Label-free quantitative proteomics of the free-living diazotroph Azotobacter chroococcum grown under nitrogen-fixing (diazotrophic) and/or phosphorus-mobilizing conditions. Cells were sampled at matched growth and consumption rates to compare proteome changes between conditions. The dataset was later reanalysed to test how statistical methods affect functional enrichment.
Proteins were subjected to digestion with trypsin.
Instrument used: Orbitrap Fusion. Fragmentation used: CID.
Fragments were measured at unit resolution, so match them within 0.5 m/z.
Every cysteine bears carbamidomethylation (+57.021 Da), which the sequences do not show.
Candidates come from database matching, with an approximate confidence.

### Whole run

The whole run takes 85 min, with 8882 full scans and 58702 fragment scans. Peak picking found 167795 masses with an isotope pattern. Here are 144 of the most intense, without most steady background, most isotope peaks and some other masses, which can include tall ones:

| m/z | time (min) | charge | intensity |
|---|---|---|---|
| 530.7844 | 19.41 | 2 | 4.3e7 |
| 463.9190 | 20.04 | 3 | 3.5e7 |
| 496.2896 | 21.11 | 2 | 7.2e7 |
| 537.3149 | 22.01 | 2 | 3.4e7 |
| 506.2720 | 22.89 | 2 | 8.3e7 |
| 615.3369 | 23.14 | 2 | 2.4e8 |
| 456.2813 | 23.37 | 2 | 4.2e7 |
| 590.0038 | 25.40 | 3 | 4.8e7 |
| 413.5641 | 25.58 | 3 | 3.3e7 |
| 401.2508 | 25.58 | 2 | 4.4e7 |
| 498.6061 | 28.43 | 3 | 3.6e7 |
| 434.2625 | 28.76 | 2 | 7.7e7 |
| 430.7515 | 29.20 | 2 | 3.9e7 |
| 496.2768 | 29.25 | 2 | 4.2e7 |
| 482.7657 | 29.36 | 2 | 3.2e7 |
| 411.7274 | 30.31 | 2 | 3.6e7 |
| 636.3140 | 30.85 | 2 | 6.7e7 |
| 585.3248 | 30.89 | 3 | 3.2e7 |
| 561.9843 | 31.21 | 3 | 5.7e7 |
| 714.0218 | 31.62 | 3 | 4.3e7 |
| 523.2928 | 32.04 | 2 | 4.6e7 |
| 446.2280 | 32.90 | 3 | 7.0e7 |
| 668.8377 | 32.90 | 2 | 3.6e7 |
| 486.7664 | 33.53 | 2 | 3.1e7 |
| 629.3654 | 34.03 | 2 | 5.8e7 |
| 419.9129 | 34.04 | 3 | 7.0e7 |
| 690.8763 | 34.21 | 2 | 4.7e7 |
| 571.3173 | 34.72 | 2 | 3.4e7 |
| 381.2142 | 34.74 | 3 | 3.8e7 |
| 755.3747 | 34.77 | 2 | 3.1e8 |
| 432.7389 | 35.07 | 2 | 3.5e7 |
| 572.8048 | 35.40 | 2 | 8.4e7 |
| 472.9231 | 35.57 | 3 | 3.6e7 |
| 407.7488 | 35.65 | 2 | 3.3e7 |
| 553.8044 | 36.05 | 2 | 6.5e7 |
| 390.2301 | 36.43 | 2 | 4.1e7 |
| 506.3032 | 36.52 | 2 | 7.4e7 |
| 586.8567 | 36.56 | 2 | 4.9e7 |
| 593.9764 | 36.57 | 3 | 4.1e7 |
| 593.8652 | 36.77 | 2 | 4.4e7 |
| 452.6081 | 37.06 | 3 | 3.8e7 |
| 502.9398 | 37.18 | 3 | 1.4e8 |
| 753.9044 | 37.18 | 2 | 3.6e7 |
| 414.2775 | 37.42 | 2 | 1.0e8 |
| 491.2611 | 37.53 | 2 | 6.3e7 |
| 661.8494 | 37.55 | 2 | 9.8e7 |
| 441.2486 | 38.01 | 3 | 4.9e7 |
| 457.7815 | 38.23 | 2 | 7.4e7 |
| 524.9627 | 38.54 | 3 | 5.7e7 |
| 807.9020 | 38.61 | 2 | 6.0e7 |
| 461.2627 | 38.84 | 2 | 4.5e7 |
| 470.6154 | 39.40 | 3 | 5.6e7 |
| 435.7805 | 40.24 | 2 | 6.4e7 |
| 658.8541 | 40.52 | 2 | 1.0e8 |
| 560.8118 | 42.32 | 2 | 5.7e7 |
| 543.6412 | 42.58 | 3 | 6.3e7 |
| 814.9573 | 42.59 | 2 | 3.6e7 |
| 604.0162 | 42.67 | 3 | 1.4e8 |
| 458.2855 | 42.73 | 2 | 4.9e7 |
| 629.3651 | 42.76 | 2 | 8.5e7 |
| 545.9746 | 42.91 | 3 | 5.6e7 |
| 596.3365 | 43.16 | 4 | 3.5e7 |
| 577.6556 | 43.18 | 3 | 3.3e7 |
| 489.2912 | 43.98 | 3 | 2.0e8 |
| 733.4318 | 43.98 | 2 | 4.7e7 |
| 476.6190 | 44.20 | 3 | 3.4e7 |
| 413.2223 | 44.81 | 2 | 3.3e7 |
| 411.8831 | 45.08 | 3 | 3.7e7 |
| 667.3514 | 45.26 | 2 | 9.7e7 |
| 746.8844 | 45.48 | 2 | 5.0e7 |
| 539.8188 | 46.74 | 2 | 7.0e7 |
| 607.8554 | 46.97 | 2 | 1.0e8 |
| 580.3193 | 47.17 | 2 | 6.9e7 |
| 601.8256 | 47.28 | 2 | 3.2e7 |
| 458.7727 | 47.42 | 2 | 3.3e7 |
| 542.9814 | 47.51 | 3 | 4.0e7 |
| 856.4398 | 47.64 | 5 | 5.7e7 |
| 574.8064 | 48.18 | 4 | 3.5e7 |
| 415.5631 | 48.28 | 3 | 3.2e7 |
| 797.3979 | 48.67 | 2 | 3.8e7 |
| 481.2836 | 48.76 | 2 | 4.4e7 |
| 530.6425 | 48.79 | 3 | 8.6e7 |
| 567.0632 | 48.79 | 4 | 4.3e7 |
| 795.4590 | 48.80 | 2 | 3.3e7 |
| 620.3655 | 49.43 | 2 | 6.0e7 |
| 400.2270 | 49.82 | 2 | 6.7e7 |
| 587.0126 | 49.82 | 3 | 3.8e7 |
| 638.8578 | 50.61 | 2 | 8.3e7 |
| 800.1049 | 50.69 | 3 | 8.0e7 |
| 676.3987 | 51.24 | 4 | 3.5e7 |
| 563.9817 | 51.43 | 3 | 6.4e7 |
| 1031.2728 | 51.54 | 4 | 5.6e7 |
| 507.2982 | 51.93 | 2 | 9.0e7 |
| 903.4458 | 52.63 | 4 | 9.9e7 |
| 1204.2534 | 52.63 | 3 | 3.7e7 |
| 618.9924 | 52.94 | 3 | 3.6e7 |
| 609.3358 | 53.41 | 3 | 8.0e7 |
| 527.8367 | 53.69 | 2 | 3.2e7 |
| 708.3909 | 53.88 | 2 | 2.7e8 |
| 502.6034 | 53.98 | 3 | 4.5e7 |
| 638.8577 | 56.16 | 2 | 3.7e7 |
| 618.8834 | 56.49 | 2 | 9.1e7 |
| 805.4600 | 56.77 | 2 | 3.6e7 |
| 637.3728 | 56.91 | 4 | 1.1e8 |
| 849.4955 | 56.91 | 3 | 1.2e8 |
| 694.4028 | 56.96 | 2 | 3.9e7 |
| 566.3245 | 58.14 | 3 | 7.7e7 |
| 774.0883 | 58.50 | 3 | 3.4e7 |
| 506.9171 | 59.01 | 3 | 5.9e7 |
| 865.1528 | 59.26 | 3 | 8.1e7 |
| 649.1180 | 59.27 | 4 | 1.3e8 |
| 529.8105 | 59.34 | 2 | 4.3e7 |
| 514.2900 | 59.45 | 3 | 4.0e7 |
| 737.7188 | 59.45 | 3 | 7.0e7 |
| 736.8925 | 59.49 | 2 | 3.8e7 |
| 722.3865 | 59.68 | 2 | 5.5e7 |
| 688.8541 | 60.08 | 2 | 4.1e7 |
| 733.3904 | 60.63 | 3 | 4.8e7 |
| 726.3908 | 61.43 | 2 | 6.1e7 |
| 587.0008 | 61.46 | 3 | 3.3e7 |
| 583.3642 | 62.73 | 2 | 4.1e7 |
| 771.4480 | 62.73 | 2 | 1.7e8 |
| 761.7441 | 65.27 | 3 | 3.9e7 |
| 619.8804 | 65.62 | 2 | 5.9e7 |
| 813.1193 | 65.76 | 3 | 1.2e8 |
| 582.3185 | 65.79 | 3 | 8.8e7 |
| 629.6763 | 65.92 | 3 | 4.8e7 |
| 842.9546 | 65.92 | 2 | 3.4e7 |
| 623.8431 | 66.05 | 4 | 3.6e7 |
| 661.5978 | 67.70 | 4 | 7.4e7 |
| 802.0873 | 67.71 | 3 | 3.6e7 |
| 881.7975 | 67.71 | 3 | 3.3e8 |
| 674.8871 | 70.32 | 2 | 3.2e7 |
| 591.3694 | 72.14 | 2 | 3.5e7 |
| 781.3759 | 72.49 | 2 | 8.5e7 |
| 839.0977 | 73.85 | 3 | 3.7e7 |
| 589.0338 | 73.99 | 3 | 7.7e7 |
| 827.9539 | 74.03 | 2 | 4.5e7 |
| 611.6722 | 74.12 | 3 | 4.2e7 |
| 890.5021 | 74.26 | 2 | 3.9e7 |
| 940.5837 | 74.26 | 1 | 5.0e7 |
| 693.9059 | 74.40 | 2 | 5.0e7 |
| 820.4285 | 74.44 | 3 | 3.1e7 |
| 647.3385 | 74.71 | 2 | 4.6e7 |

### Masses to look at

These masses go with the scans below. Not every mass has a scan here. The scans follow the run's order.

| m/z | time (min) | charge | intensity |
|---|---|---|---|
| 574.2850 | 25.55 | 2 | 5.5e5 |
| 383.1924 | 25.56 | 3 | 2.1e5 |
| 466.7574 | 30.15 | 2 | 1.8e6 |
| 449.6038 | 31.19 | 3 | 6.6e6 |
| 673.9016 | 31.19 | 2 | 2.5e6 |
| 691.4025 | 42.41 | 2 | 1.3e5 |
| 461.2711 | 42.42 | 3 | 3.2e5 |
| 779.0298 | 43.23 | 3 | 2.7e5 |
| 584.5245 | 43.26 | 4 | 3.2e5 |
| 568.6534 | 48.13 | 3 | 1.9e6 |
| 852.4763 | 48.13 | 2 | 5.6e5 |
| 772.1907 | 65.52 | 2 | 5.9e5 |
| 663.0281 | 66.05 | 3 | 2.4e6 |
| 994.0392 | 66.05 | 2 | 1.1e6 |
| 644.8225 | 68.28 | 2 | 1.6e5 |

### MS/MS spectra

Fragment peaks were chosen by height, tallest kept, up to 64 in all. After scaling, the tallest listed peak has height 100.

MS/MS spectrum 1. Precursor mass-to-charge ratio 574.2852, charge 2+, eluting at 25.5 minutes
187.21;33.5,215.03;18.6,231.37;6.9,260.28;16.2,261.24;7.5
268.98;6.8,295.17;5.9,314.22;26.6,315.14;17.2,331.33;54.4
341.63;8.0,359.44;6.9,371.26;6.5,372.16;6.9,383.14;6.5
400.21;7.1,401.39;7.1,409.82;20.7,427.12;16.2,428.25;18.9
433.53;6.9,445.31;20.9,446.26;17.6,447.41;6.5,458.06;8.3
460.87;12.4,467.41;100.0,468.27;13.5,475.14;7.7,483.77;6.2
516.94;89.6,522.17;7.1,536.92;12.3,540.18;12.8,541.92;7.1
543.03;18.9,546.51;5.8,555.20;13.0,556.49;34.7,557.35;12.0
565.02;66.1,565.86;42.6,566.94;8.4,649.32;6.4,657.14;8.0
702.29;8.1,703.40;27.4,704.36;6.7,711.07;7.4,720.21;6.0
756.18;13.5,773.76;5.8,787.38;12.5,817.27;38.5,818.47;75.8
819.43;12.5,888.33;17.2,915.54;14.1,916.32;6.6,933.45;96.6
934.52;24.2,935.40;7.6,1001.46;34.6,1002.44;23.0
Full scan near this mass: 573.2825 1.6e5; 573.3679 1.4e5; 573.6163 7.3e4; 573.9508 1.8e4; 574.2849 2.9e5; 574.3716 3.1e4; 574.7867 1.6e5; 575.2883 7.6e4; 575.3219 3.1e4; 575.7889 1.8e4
Labelled peaks: 260.28 y2; 331.33 y3; 446.26 y4; 703.40 y6; 818.47 y7; 409.82 y7²⁺; 933.45 y8; 467.41 y8²⁺; 516.94 y9²⁺; 215.03 b2; 702.29 b6; 817.27 b7; 888.33 b8; 1001.46 b9; 314.22 y3-NH3; 428.25 y4-H2O; 915.54 y8-H2O; 427.12 b4-H2O; 187.21 a2; 565.02 precursor-H2O²⁺; 447.41 y4 isotope; 704.36 y6 isotope; 819.43 y7 isotope; 934.52 y8 isotope; 1002.44 b9 isotope
ID: DVDDEKDAIK
How sure: 0.99

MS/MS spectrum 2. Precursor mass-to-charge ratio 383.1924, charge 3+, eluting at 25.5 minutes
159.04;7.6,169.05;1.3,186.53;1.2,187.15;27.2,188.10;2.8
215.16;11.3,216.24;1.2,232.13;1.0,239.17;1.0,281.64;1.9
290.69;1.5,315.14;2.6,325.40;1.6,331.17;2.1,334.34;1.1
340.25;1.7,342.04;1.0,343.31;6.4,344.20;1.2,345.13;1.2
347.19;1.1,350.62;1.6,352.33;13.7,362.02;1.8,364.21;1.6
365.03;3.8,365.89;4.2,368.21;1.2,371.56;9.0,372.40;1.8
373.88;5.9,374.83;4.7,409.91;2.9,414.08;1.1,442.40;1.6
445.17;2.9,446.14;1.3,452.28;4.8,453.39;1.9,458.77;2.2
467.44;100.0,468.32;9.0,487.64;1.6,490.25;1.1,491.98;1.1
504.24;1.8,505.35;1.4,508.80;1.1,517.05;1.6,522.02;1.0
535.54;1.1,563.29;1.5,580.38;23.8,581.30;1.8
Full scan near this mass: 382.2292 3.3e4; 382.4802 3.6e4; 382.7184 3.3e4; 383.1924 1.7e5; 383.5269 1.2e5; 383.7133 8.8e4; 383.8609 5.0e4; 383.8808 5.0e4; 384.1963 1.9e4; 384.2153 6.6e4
The same neutral mass as scan 1, in a different charge state and at about the same time. Shared peaks include that scan's b2, y3, y7²⁺ and y8²⁺.
Labelled peaks: 331.17 y3; 352.33 y6²⁺; 409.91 y7²⁺; 467.44 y8²⁺; 215.16 b2; 445.17 b4; 187.15 a2
ID: DVDDEKDAIK
How sure: 0.95

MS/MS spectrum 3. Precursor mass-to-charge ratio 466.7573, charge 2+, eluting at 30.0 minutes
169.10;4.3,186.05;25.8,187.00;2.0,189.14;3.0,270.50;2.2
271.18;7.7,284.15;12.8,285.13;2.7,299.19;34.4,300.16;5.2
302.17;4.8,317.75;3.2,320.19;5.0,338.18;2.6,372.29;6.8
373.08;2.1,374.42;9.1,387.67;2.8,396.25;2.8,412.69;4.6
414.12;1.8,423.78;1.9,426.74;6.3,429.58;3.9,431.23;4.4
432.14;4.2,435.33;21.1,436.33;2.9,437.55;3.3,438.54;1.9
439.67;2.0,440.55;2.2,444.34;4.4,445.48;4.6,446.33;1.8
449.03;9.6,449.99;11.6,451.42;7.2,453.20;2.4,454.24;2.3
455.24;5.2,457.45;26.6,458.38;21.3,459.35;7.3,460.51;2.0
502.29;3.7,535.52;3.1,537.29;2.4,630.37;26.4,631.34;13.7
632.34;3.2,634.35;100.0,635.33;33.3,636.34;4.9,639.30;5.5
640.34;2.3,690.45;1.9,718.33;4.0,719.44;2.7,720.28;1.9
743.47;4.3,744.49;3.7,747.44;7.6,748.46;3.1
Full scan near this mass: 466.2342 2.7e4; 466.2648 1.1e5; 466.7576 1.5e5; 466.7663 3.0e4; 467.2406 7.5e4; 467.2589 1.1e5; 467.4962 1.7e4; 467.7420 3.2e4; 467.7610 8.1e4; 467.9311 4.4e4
Labelled peaks: 338.18 y2; 537.29 y4; 634.35 y5; 747.44 y6; 374.42 y6²⁺; 186.05 b2; 299.19 b3; 396.25 b4; 320.19 y2-H2O; 169.10 b2-NH3; 271.18 a3; 635.33 y5 isotope; 748.46 y6 isotope
ID: ANIPAQYR
How sure: 0.75
Lower-ranked matches: something else (prob. 0.25)

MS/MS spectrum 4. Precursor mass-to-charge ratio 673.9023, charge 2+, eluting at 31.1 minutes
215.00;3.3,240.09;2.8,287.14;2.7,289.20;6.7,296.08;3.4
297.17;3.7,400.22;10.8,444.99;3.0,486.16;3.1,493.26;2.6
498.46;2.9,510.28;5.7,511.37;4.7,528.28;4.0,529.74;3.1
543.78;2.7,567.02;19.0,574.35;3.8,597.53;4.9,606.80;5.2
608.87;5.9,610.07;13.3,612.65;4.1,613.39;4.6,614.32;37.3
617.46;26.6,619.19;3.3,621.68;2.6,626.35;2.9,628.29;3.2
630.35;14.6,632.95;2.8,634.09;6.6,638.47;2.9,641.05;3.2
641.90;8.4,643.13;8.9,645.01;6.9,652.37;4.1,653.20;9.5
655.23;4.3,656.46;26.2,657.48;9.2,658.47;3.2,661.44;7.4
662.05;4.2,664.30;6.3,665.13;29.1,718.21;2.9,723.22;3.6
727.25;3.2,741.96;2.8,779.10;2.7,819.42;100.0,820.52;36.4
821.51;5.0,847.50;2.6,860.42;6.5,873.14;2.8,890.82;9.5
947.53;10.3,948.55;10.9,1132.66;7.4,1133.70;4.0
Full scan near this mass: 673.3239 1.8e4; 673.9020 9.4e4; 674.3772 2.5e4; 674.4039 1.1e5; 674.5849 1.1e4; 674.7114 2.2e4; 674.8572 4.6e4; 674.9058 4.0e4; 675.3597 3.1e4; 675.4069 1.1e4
Labelled peaks: 819.42 y7; 947.53 y8; 1132.66 y10; 567.02 y10²⁺; 617.46 y11²⁺; 400.22 b4; 528.28 b5; 493.26 y4-NH3; 665.13 precursor-H2O²⁺; 820.52 y7 isotope; 1133.70 y10 isotope
ID: ITGQKPIVTYAR
How sure: 0.99

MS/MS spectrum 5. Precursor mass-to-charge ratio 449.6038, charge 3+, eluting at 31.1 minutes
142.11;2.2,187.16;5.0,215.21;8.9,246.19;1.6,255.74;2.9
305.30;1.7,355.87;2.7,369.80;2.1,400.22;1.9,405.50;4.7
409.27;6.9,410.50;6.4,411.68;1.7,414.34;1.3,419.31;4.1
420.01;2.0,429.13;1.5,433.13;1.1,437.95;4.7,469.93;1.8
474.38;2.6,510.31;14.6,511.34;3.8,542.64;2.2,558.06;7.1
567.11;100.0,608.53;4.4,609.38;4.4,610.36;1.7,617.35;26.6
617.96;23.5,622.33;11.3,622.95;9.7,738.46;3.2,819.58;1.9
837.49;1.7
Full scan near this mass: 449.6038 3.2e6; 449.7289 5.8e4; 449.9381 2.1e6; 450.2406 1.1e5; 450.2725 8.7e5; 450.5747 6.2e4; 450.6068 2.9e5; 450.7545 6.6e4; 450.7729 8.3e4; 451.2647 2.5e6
Same neutral mass as scan 4, at another charge and at about the same time. Recurring here: that scan's b4, y10²⁺ and y11²⁺.
Labelled peaks: 246.19 y2; 409.27 y3; 510.31 y4; 609.38 y5; 474.38 y8²⁺; 567.11 y10²⁺; 617.35 y11²⁺; 215.21 b2; 400.22 b4; 738.46 b7; 369.80 b7²⁺; 419.31 b8²⁺; 187.16 a2; 610.36 y5 isotope
ID: ITGQKPIVTYAR
How sure: 0.99

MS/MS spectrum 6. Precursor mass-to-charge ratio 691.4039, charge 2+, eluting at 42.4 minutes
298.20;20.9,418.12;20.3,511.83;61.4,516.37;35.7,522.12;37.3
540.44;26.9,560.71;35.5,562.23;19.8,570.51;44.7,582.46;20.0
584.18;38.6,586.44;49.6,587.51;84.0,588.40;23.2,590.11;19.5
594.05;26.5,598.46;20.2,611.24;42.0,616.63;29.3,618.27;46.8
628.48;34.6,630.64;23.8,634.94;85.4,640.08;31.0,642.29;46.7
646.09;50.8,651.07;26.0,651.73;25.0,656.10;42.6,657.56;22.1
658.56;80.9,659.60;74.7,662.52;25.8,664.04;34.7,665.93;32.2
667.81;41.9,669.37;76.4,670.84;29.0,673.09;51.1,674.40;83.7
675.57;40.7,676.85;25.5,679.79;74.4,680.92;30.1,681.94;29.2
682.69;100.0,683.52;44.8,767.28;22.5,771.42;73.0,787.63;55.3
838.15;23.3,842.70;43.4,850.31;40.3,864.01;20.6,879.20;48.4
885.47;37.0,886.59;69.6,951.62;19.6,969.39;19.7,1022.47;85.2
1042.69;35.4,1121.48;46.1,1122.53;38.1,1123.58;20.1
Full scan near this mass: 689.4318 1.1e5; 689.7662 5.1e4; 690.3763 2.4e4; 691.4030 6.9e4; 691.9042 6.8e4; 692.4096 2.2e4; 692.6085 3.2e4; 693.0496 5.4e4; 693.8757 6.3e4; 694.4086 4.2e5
Labelled peaks: 516.37 y4; 587.51 y5; 658.56 y6; 771.42 y7; 842.70 y8; 1042.69 y10; 522.12 y10²⁺; 586.44 y11²⁺; 634.94 y12²⁺; 540.44 b5; 682.69 precursor-H2O²⁺; 588.40 y5 isotope
ID: LPEAEALAAVNKR
How sure: 0.95

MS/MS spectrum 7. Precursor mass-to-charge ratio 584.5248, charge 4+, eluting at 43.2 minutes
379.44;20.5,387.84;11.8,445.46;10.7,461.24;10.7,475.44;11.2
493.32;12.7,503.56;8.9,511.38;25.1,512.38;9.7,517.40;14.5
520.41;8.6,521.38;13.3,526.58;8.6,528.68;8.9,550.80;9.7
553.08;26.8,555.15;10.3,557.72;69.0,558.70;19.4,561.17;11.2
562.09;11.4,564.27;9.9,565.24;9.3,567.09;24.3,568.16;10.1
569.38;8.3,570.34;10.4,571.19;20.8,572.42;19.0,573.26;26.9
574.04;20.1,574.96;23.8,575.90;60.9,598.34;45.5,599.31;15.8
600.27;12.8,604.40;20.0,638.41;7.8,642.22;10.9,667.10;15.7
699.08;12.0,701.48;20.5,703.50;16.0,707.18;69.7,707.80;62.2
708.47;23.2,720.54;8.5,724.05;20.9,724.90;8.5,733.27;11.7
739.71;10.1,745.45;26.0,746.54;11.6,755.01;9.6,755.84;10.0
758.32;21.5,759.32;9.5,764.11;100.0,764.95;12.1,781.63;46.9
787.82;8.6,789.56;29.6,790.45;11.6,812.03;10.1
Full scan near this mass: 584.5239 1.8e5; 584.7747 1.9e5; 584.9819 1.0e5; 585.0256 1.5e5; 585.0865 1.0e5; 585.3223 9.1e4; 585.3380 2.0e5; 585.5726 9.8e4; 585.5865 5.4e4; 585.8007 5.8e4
Labelled peaks: 511.38 y4; 598.34 y5; 758.32 y6; 638.41 y10²⁺; 667.10 y11²⁺; 724.05 y12²⁺; 781.63 y13²⁺; 707.18 y18³⁺; 707.80 b13²⁺; 789.56 b14²⁺; 512.38 y4 isotope; 599.31 y5 isotope; 759.32 y6 isotope
ID: TDTRNGEDNGKLLYCSFCGK
How sure: 0.99

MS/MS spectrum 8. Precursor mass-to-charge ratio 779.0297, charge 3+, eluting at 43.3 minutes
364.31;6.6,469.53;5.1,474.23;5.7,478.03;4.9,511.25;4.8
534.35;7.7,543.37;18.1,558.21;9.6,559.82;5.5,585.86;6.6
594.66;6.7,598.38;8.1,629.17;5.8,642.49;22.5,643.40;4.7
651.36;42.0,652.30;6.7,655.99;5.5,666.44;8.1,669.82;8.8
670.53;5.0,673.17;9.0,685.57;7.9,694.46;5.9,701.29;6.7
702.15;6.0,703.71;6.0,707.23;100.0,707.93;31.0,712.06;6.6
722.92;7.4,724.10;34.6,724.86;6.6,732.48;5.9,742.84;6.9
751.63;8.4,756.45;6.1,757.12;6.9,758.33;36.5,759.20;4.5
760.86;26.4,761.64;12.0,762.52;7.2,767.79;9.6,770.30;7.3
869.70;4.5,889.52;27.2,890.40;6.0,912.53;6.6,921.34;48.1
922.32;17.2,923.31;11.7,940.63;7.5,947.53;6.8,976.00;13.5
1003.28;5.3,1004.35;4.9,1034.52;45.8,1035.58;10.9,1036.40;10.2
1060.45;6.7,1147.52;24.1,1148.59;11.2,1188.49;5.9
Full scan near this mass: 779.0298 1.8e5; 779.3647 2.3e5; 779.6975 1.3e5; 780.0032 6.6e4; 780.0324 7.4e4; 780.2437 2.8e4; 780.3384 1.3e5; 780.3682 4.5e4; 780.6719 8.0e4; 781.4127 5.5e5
The same neutral mass as scan 7, at another charge and at about the same time. The peaks in common include scan 7's b13²⁺, y4, y5, y6, y12²⁺ and y18³⁺.
Labelled peaks: 364.31 y3; 511.25 y4; 598.38 y5; 758.33 y6; 921.34 y7; 1034.52 y8; 1147.52 y9; 724.10 y12²⁺; 707.23 y18³⁺; 474.23 b4; 889.52 b8; 1060.45 b10; 1188.49 b11; 651.36 b12²⁺; 707.93 b13²⁺; 756.45 b7-H2O; 642.49 b12-H2O²⁺; 759.20 y6 isotope; 890.40 b8 isotope; 922.32 y7 isotope; 1035.58 y8 isotope; 1148.59 y9 isotope
ID: TDTRNGEDNGKLLYCSFCGK
How sure: 0.99

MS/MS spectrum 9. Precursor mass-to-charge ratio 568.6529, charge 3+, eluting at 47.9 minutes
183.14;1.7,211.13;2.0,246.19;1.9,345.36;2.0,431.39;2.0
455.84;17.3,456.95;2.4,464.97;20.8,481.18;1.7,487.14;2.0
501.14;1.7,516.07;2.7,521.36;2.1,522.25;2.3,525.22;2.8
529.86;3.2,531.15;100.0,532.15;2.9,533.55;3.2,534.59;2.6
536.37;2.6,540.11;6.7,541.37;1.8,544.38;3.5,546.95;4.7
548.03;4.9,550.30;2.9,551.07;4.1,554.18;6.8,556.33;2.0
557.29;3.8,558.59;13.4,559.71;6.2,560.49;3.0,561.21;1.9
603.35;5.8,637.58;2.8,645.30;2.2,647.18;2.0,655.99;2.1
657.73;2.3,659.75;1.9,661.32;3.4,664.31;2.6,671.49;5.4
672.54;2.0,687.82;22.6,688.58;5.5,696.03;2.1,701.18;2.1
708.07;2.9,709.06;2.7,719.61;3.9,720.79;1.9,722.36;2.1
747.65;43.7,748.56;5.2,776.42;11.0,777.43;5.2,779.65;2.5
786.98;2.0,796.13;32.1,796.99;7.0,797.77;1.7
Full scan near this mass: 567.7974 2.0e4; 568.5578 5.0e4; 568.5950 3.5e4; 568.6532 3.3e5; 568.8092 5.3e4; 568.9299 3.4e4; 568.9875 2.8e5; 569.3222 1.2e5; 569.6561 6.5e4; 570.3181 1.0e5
Labelled peaks: 345.36 y3; 464.97 y8²⁺; 747.65 y13²⁺; 796.13 y14²⁺; 531.15 y14³⁺; 211.13 b2; 431.39 b4; 661.32 b6; 776.42 b7; 455.84 y8-H2O²⁺; 777.43 b7 isotope
ID: LPGYTEDEKVNIVVK
How sure: 0.95

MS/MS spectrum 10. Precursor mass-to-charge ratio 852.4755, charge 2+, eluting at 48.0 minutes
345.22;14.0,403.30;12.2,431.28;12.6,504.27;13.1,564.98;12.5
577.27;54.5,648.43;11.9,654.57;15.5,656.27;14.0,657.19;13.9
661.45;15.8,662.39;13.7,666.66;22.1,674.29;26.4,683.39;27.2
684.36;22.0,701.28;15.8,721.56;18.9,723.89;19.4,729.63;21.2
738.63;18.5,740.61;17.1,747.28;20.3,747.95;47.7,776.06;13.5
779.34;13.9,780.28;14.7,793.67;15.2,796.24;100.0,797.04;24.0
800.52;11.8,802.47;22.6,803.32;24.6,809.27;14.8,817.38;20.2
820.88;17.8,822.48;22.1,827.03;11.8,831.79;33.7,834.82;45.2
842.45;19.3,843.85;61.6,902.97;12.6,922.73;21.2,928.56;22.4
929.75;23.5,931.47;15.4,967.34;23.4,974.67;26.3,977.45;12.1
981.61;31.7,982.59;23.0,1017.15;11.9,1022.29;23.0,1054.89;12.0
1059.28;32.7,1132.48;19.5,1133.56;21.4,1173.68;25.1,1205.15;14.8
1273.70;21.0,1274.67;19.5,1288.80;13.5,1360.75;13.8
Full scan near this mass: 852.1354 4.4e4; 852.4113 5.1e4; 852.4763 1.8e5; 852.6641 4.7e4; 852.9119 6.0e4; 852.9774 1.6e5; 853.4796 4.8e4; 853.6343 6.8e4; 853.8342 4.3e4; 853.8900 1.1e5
The same neutral mass as scan 9, in a different charge state and at about the same time. Recurring here: that scan's b4, b6, y3 and y14²⁺.
Labelled peaks: 345.22 y3; 928.56 y8; 1273.70 y11; 796.24 y14²⁺; 431.28 b4; 661.45 b6; 1132.48 b10; 403.30 a4; 504.27 a5; 843.85 precursor-H2O²⁺; 1274.67 y11 isotope
ID: LPGYTEDEKVNIVVK
How sure: 0.65
Lower-ranked matches: something else (prob. 0.35)

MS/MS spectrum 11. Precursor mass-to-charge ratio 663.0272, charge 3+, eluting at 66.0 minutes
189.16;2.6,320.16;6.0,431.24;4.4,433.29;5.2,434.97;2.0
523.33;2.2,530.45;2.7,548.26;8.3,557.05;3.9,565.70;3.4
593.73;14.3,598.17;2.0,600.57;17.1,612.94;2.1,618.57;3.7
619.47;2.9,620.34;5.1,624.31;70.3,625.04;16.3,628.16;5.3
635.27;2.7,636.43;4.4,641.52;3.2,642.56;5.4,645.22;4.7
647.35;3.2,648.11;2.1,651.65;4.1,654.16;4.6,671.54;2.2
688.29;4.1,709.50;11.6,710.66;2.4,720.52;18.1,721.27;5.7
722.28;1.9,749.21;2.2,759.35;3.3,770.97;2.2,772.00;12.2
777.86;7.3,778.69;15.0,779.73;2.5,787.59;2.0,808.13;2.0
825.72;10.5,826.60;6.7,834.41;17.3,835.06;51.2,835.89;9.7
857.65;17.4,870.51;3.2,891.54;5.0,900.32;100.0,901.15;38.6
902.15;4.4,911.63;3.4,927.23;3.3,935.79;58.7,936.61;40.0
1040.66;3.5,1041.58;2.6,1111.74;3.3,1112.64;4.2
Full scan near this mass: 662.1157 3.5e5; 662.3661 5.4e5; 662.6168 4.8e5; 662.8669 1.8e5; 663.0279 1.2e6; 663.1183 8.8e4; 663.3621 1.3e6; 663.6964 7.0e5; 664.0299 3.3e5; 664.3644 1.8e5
Labelled peaks: 189.16 y2; 320.16 y3; 433.29 y4; 548.26 y5; 911.63 b9; 1040.66 b10; 1111.74 b11; 620.34 b12²⁺; 720.52 b14²⁺; 777.86 b15²⁺; 834.41 b16²⁺; 900.32 b17²⁺; 600.57 b17³⁺; 935.79 b18²⁺; 624.31 b18³⁺; 857.65 y16-H2O²⁺; 709.50 b7-H2O; 825.72 b16-H2O²⁺; 710.66 b7-H2O isotope; 1041.58 b10 isotope
ID: AIAEVDKALEAKEADLMAV
How sure: 0.99

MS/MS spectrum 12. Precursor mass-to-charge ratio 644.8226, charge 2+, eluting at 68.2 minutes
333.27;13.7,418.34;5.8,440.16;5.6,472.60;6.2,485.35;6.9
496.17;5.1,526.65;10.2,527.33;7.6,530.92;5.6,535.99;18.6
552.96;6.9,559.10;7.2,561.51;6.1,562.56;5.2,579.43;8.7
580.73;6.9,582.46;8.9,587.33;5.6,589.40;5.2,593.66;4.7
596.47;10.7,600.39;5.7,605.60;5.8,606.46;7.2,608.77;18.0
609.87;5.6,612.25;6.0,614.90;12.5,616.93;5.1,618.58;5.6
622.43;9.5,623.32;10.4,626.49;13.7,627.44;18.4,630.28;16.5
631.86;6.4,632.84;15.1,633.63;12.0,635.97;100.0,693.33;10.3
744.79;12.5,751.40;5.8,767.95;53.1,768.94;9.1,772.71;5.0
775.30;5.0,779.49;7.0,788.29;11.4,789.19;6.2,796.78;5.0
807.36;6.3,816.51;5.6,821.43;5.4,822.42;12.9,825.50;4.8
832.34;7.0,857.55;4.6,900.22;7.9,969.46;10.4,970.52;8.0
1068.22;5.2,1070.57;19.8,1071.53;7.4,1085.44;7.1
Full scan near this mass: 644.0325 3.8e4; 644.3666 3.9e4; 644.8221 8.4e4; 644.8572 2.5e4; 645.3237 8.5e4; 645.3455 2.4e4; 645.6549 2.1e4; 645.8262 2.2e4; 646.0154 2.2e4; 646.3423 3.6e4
Labelled peaks: 333.27 y3; 579.43 y5; 822.42 y7; 969.46 y8; 1070.57 y9; 535.99 y9²⁺; 596.47 b5; 857.55 b7; 1085.44 b9; 693.33 y6 or b6-NH3; 635.97 precursor-H2O²⁺; 970.52 y8 isotope; 1071.53 y9 isotope
ID: AFTFENFVEGK
How sure: 0.99

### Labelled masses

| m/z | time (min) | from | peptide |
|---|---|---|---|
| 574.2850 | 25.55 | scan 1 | DVDDEKDAIK |
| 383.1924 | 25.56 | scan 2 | DVDDEKDAIK |
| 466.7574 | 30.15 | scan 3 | ANIPAQYR (uncertain) |
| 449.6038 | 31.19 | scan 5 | ITGQKPIVTYAR |
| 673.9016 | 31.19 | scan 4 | ITGQKPIVTYAR |
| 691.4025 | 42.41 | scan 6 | LPEAEALAAVNKR |
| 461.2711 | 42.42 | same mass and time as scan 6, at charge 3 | LPEAEALAAVNKR |
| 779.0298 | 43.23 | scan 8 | TDTRNGEDNGKLLYCSFCGK |
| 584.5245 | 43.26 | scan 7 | TDTRNGEDNGKLLYCSFCGK |
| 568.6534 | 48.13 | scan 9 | LPGYTEDEKVNIVVK |
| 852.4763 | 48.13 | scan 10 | LPGYTEDEKVNIVVK (uncertain) |
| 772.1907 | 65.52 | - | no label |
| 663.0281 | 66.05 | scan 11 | AIAEVDKALEAKEADLMAV |
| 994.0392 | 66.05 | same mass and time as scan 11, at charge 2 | AIAEVDKALEAKEADLMAV |
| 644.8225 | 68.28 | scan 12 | AFTFENFVEGK |